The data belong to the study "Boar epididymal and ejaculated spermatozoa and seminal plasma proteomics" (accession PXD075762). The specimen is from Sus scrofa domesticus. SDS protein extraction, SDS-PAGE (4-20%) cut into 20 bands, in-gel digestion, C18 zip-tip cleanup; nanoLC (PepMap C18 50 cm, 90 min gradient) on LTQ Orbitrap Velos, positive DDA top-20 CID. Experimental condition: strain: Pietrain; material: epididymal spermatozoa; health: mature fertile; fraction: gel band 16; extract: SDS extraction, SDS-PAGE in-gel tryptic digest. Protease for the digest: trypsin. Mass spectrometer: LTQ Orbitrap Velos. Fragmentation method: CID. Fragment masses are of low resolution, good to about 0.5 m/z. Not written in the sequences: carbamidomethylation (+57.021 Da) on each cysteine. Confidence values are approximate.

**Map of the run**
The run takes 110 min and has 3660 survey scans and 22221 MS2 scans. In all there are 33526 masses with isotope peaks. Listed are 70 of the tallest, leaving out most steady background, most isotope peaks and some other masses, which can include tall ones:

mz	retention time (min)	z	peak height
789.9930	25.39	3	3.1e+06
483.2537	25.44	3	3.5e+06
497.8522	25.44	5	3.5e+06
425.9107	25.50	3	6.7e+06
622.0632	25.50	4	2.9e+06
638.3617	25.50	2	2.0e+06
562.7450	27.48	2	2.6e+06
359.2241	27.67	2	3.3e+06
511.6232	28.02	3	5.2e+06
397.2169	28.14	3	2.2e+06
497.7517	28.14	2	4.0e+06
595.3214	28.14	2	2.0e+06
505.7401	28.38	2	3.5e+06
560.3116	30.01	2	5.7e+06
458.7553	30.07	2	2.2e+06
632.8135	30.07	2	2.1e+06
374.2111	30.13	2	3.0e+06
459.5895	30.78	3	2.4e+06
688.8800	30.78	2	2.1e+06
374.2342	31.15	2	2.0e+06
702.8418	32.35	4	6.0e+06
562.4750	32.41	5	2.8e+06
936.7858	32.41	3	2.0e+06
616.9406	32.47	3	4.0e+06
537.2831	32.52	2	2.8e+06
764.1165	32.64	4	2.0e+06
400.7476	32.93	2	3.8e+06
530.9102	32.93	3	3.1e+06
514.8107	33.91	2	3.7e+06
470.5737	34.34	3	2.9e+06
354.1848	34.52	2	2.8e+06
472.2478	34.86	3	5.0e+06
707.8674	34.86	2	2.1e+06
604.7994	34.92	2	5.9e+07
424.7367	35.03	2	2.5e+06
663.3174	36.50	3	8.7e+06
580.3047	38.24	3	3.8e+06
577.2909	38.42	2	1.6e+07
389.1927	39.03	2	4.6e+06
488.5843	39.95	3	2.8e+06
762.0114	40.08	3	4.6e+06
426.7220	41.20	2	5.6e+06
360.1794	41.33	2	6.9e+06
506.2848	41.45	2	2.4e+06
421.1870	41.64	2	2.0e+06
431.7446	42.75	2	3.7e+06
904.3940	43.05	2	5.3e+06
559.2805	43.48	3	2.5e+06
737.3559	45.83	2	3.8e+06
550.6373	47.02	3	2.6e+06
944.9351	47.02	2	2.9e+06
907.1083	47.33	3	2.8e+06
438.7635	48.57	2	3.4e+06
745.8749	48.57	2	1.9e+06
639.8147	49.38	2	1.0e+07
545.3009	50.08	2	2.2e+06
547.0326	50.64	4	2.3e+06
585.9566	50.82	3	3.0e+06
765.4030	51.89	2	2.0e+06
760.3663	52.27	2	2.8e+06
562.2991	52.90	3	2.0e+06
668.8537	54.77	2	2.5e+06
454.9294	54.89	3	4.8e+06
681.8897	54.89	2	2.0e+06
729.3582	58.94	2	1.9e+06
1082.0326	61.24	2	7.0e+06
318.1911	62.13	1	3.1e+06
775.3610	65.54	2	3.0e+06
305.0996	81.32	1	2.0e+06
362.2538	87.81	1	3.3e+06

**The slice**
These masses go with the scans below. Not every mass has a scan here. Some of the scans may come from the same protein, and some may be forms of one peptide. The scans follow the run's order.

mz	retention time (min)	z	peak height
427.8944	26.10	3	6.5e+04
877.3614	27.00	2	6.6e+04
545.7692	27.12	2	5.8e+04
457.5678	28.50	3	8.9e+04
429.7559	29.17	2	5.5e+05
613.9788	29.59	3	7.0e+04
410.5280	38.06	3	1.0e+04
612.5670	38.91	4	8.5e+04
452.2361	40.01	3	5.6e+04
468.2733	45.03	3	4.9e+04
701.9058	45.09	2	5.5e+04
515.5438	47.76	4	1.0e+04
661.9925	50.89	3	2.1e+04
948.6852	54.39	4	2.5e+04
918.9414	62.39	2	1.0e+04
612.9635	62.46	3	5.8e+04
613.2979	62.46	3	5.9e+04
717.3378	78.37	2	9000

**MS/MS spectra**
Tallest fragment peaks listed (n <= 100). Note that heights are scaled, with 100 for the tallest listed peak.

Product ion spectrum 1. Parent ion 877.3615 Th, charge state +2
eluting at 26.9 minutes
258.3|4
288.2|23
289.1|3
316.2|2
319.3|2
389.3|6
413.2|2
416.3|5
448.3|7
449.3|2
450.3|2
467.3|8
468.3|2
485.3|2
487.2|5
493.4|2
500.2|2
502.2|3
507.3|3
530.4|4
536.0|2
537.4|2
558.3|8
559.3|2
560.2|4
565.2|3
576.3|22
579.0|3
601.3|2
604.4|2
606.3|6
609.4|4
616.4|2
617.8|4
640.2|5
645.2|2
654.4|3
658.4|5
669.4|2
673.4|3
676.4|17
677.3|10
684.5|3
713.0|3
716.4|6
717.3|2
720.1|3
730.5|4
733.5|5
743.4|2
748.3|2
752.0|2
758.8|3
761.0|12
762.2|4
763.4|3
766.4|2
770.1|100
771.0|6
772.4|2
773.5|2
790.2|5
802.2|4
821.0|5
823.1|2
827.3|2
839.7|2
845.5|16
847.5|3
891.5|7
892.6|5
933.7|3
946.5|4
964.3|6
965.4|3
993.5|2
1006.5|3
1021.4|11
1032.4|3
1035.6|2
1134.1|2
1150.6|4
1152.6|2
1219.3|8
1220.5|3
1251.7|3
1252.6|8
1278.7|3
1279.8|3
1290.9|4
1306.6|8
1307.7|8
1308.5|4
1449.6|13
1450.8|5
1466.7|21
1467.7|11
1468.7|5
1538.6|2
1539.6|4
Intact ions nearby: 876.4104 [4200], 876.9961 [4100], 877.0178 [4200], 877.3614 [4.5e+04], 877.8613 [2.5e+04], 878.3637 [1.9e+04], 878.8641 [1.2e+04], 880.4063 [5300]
Call: NTPYKEGTPCASCPGD
Estimated confidence: firm
Peak identities:
770.1,y14++
288.2,y3
576.3,a5
1466.7,b13
1449.6,b13-NH3
761.0,y14-H2O++
1467.7,b13 isotope
1021.4,y10
1306.6,b12
1307.7,b12 isotope
891.5,b8
716.4,b6-NH3
606.3,y6
1450.8,b13-NH3 isotope
733.5,b6
1150.6,y11
946.5,y9-H2O
748.3,y7-H2O
772.4,b7-H2O
604.4,b5
717.3,b6-NH3 isotope
766.4,y7

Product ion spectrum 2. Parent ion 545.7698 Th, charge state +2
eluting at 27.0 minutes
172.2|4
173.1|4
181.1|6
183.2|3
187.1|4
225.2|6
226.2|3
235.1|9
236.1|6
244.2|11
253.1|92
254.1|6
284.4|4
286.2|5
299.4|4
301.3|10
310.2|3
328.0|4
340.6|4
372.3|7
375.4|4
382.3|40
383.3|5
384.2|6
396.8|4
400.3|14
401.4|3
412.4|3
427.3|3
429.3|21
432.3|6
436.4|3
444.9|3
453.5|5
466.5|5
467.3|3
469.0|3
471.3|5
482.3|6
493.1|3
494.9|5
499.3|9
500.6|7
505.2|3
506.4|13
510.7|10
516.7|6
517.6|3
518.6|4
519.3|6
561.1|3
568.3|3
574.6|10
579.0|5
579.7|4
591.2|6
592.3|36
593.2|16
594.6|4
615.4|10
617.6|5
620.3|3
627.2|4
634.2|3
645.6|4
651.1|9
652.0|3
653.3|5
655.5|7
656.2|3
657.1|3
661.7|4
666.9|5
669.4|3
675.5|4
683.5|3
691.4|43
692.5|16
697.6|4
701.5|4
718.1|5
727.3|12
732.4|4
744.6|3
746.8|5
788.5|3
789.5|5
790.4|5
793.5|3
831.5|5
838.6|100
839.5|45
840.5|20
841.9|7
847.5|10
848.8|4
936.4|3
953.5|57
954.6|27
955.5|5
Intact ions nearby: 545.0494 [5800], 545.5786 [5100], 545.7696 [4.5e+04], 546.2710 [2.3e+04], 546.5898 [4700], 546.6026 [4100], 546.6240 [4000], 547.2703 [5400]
Call: HDFVYGAGPK
Estimated confidence: firm
Peak identities:
838.6,y8
253.1,b2
953.5,y9
839.5,y8 isotope
691.4,y7
382.3,b3-H2O
592.3,y6
954.6,y9 isotope
429.3,y5
692.5,y7 isotope
593.2,y6 isotope
400.3,b3
244.2,y2
847.5,b8
301.3,y3
499.3,b4
235.1,b2-H2O
225.2,a2
471.3,a4
383.3,b3-H2O isotope
401.4,b3 isotope

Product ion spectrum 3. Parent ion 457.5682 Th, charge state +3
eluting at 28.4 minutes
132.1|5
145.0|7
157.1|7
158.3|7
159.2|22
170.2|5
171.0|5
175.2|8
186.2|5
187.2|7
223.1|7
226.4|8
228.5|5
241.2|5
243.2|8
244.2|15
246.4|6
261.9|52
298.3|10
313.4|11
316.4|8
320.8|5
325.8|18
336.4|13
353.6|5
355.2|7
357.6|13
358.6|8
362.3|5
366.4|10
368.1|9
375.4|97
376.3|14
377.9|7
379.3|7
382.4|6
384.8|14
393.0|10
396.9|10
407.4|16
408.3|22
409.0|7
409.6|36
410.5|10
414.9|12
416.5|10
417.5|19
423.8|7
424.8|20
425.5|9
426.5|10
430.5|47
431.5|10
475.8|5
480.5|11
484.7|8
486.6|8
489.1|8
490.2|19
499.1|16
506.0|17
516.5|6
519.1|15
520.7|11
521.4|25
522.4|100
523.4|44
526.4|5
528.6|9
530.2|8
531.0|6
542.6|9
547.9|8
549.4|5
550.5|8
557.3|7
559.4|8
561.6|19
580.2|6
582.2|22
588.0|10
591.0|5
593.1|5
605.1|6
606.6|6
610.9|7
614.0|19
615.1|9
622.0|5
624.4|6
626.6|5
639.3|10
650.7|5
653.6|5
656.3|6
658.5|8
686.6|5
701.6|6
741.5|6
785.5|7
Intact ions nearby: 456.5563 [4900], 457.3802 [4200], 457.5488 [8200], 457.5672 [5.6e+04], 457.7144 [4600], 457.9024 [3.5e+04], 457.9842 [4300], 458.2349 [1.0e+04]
Call: GSWKM[Oxidation]DKFLSR
Estimated confidence: firm
Peak identities:
522.4,y4
375.4,y3
261.9,y4++ or y2
523.4,y4 isotope
409.6,y9+++
159.2,immonium W
614.0,y9++
325.8,y5++
499.1,b8++
244.2,y2-H2O
376.3,y3 isotope
425.5,b7++
175.2,y1
145.0,b2

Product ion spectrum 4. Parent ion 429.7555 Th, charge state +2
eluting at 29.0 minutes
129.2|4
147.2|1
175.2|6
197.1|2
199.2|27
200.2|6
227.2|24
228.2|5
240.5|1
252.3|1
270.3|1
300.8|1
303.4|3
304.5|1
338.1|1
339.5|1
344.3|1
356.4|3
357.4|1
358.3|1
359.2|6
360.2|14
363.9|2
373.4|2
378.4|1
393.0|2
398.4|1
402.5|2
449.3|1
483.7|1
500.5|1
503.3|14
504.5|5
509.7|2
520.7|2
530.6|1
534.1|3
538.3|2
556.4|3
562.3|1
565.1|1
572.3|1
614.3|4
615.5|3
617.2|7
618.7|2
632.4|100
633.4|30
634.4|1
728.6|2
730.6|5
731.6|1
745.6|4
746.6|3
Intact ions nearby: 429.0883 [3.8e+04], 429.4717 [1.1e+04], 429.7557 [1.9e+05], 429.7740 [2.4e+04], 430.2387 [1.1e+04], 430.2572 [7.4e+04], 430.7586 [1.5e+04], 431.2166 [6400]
Call: IIESLQR
Estimated confidence: good
Peak identities:
632.4,y5
633.4,y5 isotope
199.2,a2
227.2,b2
503.3,y4
175.2,y1
504.5,y4 isotope
745.6,y6
614.3,y5-H2O
556.4,b5
303.4,y2
356.4,b3
538.3,b5-H2O
728.6,y6-NH3

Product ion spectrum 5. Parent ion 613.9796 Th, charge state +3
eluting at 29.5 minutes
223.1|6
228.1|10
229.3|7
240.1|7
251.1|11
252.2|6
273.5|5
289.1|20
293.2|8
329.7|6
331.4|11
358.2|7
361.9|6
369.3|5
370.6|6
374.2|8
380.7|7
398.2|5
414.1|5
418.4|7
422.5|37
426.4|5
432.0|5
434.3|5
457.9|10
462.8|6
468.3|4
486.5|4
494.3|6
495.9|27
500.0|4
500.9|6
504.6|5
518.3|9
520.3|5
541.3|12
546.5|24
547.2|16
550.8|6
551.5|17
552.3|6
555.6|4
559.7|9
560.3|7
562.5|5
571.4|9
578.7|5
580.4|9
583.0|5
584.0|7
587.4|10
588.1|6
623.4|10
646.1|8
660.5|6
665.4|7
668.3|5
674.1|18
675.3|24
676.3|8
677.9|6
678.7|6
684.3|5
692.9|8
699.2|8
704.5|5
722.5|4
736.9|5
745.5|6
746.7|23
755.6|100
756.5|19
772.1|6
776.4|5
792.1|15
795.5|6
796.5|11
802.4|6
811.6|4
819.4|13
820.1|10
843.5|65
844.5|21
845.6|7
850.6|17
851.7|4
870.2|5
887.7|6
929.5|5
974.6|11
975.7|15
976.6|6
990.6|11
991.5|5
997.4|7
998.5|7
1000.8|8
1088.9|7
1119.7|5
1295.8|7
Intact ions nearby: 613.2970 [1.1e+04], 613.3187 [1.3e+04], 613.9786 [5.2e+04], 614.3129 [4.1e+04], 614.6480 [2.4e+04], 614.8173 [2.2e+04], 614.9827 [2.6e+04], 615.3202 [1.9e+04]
Call: TTKYEVQFPAEKENR
Estimated confidence: firm
Peak identities:
755.6,y12++
843.5,y7
422.5,y7++
495.9,y8++
546.5,y4
675.3,y5
746.7,y6 or y12-H2O++
844.5,y7 isotope
289.1,y2
674.1,y11++
850.6,b7
819.4,y13++
331.4,b3
990.6,y8
623.4,b5
518.3,b13+++
676.3,y5 isotope
418.4,y3
494.3,b4
991.5,y8 isotope
704.5,b6-H2O
870.2,y14++
851.7,b7 isotope
722.5,b6

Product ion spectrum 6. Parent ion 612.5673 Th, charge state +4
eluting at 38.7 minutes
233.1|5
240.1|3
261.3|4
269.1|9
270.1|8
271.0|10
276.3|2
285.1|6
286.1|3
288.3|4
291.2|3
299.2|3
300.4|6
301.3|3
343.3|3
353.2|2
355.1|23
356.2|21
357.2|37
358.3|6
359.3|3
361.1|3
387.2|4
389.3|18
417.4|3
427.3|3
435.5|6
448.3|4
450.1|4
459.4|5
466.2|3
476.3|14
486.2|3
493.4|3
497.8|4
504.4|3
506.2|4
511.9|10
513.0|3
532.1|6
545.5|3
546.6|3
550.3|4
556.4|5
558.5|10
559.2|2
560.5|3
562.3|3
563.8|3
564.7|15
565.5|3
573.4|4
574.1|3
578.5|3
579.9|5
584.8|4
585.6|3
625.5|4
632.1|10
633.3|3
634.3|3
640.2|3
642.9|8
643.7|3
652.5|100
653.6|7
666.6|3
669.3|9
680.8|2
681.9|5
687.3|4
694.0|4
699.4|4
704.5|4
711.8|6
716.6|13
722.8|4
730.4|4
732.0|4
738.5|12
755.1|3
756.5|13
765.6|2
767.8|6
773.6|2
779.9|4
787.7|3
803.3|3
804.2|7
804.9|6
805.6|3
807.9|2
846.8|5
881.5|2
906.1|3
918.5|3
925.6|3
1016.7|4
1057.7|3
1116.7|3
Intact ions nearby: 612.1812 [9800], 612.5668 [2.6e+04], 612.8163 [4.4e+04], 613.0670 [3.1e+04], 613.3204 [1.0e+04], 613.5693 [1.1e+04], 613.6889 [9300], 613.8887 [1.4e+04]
Call: IQGQELSPYQPPSPPPKSGFHR
Estimated confidence: firm
Peak identities:
652.5,y12++
564.7,y15+++
716.6,y13++
756.5,b7
738.5,b7-H2O
271.0,a3
511.9,y9++
669.3,b6
556.4,b5
925.6,y8
299.2,b3

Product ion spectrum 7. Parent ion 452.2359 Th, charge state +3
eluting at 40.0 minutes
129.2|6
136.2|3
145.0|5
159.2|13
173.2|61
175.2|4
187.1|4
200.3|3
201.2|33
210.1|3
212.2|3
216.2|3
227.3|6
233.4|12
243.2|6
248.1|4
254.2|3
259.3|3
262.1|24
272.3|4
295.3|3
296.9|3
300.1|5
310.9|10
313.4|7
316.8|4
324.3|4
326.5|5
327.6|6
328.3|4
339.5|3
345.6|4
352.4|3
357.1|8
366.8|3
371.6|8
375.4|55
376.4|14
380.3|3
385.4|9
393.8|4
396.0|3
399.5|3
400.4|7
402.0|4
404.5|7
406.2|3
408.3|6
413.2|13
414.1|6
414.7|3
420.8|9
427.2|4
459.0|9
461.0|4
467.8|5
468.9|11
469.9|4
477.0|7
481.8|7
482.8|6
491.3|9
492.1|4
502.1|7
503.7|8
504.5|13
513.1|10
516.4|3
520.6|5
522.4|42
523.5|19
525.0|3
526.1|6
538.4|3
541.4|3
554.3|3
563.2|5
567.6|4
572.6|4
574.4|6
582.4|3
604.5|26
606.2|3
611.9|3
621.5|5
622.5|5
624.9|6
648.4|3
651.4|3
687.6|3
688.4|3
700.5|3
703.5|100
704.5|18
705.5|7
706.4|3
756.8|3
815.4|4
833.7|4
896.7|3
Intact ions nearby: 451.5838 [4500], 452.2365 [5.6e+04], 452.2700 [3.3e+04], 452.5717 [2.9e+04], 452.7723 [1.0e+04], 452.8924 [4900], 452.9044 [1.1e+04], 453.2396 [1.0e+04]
Against scan 3, the neutral mass is about 16.00 Da lighter. Recurring here: scan 3's b2, y1, y3 and y4.
Call: GSWKMDKFLSR
Estimated confidence: firm
Peak identities:
375.4,y3
522.4,y4
262.1,y2
523.5,y4 isotope
376.4,y3 isotope
159.2,immonium W
513.1,y8++
145.0,b2
175.2,y1

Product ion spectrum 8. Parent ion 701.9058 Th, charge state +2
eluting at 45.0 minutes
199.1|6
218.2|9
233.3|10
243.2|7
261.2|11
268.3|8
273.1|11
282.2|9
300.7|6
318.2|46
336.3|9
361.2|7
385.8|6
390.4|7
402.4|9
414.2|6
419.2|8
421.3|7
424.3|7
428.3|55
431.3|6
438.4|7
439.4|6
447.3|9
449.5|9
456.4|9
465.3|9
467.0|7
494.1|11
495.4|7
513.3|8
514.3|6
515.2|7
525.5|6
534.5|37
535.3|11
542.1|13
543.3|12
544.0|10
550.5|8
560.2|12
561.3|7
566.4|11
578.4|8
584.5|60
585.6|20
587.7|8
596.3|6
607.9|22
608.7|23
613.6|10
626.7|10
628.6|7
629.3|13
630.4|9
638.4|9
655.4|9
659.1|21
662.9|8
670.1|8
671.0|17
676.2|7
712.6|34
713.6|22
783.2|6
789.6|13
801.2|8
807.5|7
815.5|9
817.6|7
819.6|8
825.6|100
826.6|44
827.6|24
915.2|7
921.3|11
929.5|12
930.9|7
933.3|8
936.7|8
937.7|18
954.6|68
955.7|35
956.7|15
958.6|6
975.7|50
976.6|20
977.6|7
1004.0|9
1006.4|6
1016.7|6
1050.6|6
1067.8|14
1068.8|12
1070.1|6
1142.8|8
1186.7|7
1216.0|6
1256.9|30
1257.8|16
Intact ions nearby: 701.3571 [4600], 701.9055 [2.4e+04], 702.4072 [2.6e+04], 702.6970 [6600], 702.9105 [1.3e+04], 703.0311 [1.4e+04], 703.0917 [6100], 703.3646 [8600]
Call: STFLEIQRPLAK
Estimated confidence: firm
Peak identities:
825.6,y7
954.6,y8
584.5,y5
428.3,y4
975.7,b8
318.2,b3-H2O
826.6,y7 isotope
534.5,y9++
955.7,y8 isotope
712.6,y6
1256.9,b11
585.6,y5 isotope
976.6,b8 isotope
1257.8,b11 isotope
1067.8,y9
1068.8,y9 isotope
566.4,y5-H2O
336.3,b3
218.2,y2
578.4,b5
550.5,a5
936.7,y8-H2O
819.6,b7
421.3,a4
431.3,b4-H2O
958.6,b8-NH3

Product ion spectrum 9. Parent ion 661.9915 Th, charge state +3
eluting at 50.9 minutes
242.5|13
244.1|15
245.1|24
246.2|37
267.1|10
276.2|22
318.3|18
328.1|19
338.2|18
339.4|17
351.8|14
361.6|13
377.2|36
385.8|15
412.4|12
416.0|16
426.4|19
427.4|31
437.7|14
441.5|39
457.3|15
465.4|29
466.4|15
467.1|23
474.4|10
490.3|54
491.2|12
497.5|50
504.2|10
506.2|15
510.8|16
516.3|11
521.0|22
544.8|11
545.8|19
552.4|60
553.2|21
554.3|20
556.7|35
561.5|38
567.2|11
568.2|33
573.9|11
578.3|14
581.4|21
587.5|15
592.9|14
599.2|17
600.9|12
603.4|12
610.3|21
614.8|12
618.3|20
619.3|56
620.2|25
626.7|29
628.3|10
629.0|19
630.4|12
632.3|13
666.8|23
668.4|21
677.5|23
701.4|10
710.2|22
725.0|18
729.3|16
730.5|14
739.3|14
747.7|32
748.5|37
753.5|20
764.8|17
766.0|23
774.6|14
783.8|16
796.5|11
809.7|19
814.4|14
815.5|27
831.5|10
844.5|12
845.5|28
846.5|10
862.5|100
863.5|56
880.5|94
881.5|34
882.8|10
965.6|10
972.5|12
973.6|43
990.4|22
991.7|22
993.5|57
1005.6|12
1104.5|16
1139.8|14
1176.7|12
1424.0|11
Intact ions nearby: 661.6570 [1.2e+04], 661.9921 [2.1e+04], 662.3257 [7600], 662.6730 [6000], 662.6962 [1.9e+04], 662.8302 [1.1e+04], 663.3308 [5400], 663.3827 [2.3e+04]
Call: DLVHTEGQLQNEEIMAR via the M+1 peak
Estimated confidence: firm
Peak identities:
862.5,y7
880.5,b8
552.4,y9++
993.5,b9
619.3,y5
863.5,y7 isotope
490.3,y4
497.5,b9++
561.5,b10++
748.5,y6
246.2,y2
377.2,y3
881.5,b8 isotope
747.7,b13++
465.4,b4
620.2,y5 isotope
990.4,y8
618.3,b11++
328.1,b3
491.2,y4 isotope

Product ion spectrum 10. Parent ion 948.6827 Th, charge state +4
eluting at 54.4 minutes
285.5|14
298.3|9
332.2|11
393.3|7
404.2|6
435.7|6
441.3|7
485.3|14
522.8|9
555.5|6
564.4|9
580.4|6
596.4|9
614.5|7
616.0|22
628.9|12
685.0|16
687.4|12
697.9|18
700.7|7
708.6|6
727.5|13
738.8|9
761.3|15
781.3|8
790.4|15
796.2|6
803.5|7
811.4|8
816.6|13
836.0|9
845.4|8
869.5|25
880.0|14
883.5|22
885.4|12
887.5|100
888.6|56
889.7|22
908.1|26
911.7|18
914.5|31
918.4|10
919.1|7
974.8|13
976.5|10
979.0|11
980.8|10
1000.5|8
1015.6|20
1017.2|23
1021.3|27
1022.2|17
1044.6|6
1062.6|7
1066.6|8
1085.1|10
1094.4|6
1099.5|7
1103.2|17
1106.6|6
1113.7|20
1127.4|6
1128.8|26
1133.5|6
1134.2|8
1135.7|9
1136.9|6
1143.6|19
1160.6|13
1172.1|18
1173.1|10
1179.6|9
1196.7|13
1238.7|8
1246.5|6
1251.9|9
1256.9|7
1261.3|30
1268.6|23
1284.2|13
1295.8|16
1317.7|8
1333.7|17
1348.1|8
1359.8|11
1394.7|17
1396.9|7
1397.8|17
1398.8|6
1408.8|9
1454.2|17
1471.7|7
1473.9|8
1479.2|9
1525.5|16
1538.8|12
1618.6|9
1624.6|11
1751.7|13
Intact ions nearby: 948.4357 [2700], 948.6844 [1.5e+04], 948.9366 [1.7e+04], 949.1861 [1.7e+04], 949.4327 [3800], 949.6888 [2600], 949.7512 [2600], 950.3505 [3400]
Call: FHLSEPEASTQFM[Oxidation]TQYYQDSQKLQPGEGSSEPK via the M+1 peak
Estimated confidence: tentative
Other contenders: FHLSEPEASTQFM[Oxidation]TQ[Deamidated]YYQDSQKLQPGEGSSEPK (speculative); FHLSEPEASTQ[Deamidated]FM[Oxidation]TQYYQDSQKLQPGEGSSEPK (speculative); FHLSEPEASTQFM[Oxidation]TQYYQ[Deamidated]DSQKLQPGEGSSEPK (speculative)
Peak identities (best match):
887.5,y9
888.6,y9 isotope
1021.3,y18++
1128.8,y11
869.5,y9-H2O
883.5,a8
1015.6,y10
911.7,b8
1103.2,b18++ or y29+++
790.4,y8
485.3,b4
1160.6,b19++
1085.1,y19++
596.4,b5-H2O
1135.7,y20++
1238.7,y12-H2O
1471.7,y14
1099.5,b10
1256.9,y12
614.5,b5

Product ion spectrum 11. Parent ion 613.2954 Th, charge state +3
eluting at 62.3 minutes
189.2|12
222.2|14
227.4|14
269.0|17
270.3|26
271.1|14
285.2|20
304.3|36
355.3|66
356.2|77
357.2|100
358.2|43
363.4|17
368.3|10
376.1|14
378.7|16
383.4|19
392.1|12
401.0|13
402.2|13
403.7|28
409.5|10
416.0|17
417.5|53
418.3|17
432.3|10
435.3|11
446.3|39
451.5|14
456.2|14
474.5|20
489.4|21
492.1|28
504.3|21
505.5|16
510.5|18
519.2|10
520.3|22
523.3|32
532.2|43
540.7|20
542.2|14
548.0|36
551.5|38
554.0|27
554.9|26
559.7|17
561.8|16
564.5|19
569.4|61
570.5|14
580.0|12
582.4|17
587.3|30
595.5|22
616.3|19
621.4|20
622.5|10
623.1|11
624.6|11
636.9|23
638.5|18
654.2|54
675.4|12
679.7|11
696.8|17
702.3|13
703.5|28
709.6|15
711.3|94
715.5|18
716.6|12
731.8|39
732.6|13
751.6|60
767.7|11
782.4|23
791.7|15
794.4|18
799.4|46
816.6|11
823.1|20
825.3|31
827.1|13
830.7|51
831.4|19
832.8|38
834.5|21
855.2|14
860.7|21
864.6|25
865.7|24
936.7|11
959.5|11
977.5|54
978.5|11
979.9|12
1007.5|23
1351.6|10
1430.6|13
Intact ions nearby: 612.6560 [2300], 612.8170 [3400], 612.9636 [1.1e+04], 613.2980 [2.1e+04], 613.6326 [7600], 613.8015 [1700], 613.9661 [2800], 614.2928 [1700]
Call: STSKDPVDFEQWIER via the M+1 peak
Estimated confidence: firm
Peak identities:
977.5,b9
417.5,y3
830.7,b8
731.8,y5
304.3,y2
825.3,y13++
554.0,b10++
1007.5,y7
860.7,y6
489.4,b9++
504.3,y7++
616.3,b6
715.5,b7
418.3,y3 isotope
416.0,b8++
561.8,y8++
732.6,y5 isotope
189.2,b2
978.5,b9 isotope
767.7,b13++
519.2,b5

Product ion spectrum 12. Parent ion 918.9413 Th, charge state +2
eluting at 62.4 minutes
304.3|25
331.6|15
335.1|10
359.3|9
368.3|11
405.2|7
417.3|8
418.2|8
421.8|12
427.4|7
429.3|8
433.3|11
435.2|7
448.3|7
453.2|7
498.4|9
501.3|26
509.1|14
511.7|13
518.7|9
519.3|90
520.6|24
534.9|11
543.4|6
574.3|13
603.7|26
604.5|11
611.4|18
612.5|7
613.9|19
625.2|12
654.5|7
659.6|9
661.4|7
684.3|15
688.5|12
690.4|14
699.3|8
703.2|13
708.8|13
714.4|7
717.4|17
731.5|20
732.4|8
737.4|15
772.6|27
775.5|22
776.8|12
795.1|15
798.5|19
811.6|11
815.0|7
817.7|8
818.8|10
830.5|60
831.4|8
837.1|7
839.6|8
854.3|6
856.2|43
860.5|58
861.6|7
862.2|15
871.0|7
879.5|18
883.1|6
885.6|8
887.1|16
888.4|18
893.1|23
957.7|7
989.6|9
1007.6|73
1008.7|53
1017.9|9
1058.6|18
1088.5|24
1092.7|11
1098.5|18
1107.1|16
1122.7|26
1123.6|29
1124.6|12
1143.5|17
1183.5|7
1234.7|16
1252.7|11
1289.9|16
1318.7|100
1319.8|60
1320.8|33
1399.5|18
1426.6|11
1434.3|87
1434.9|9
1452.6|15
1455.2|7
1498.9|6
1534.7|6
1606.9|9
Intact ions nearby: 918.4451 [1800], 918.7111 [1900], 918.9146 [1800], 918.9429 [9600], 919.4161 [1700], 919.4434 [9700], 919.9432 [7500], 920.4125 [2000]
Call: STSKDPVDFEQWIER
Estimated confidence: firm
Peak identities:
1318.7,y10
519.3,b5
1007.6,y7
830.5,b8
1319.8,y10 isotope
860.5,y6
1008.7,y7 isotope
1122.7,y8
501.3,b5-H2O
304.3,y2
1088.5,b10-H2O
731.5,y5
611.4,y9++
717.4,y11++
1234.7,b11
989.6,y7-H2O
417.3,y3
732.4,y5 isotope
831.4,b8 isotope
861.6,y6 isotope
714.4,y5-NH3

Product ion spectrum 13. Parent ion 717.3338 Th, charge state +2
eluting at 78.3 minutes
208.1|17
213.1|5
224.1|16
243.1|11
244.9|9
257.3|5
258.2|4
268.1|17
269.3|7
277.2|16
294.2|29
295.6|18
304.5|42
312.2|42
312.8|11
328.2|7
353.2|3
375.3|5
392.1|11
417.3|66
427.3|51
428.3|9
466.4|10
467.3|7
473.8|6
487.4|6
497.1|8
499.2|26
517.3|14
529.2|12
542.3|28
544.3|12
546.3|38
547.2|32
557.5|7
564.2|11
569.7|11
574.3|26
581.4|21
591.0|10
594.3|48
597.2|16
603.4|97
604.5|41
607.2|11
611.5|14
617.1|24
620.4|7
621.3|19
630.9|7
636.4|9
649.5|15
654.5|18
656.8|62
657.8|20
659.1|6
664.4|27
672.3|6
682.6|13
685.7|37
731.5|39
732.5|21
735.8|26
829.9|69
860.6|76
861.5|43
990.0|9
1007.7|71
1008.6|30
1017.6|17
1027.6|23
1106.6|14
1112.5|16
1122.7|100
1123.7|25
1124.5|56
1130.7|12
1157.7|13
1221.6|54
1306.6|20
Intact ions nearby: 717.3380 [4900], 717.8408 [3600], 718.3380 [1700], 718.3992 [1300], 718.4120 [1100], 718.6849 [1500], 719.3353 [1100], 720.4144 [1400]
Against scan 12, the neutral mass is about 403.21 Da lighter. The peaks in common include scan 12's y2, y3, y5, y6, y7, y8 and y9++. Shifted by that mass: that scan's b8 to 427.3 (b4 here).
Call: DPVDFEQWIER
Estimated confidence: good
Peak identities:
1122.7,y8
603.4,y4
860.6,y6
1007.7,y7
417.3,y3
1221.6,y9
427.3,b4
861.5,y6 isotope
312.2,b3
304.5,y2
604.5,y4 isotope
731.5,y5
1008.6,y7 isotope
294.2,b3-H2O
574.3,b5
1123.7,y8 isotope
732.5,y5 isotope
1017.6,b8
1112.5,b9-H2O
611.5,y9++
1130.7,b9
428.3,b4 isotope
213.1,b2

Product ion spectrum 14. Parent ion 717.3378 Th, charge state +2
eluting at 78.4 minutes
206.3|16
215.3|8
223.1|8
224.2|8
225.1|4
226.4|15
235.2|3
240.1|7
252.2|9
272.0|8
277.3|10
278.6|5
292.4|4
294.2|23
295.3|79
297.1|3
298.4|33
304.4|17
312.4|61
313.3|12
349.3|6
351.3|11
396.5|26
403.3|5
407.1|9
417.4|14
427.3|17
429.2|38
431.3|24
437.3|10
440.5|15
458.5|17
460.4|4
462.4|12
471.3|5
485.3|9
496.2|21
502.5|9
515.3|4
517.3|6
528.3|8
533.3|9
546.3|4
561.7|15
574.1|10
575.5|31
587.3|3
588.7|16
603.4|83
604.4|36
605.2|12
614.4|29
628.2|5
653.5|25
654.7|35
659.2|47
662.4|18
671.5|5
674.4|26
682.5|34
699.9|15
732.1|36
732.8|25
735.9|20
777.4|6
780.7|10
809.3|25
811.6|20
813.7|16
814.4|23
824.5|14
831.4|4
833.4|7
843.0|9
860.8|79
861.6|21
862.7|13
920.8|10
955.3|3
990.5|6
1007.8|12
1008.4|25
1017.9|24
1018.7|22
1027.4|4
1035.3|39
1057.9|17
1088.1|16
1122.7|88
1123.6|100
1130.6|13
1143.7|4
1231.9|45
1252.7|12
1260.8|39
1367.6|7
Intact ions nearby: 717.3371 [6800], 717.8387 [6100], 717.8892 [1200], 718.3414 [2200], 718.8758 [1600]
The same precursor as scan 13 and at about the same time. The peaks in common include scan 13's b4, b9, y2, y3, y4, y6, y7 and y8.
Call: DPVDFEQWIER
Estimated confidence: firm
Peak identities:
1122.7,y8
603.4,y4
860.8,y6
312.4,b3
604.4,y4 isotope
814.4,b7-NH3
294.2,b3-H2O
861.6,y6 isotope
304.4,y2
427.3,b4
417.4,y3
1130.6,b9
1007.8,y7
990.5,y7-NH3
831.4,b7

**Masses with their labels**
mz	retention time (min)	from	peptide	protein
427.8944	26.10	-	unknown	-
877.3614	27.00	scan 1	NTPYKEGTPCASCPGD	CRISP2
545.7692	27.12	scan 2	HDFVYGAGPK	CRISP2
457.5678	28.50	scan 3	GSWKM[Oxidation]DKFLSR	PEBP4
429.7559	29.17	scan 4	IIESLQR	SPACA7
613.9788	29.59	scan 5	TTKYEVQFPAEKENR	SPACA7
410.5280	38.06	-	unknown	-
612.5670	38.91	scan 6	IQGQELSPYQPPSPPPKSGFHR	PEBP4
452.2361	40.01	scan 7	GSWKMDKFLSR	PEBP4
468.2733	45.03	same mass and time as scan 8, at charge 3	STFLEIQRPLAK	SPACA7
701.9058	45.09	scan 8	STFLEIQRPLAK	SPACA7
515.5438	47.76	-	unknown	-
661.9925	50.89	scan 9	DLVHTEGQLQNEEIMAR via the M+1 peak	Intraflagellar transport protein 25 homolog (A0A480TV24)
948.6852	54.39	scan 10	FHLSEPEASTQFM[Oxidation]TQYYQDSQKLQPGEGSSEPK via the M+1 peak (modification uncertain)	PEBP4
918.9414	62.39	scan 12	STSKDPVDFEQWIER	Intraflagellar transport protein 25 homolog (A0A480TV24)
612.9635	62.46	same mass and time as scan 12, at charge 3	STSKDPVDFEQWIER	Intraflagellar transport protein 25 homolog (A0A480TV24)
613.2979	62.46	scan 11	STSKDPVDFEQWIER via the M+1 peak	Intraflagellar transport protein 25 homolog (A0A480TV24)
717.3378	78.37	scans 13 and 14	DPVDFEQWIER	Intraflagellar transport protein 25 homolog (A0A480TV24)

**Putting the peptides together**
- Scans 1 and 2: 2 peptides of Cysteine-rich secretory protein 2 (CRISP2, F1RPZ6). These scans cover residues 120-129 and 181-196 of its 244 residues.
- Scans 3, 6, 7 and 10: 3 peptides of Phosphatidylethanolamine binding protein 4 (PEBP4, A0A4X1VEI0). These scans cover residues 216-237 and 261-304 of its 310 residues.
- Scans 4, 5 and 8: 3 peptides of Sperm acrosome associated 7 (SPACA7, A0A287AFA6). These scans cover residues 246-257, 280-294 and 317-323 of its 353 residues.
- Scans 9, 11, 12, 13 and 14: 3 peptides of Intraflagellar transport protein 25 homolog (A0A480TV24). These scans cover residues 159-190 of its 225 residues.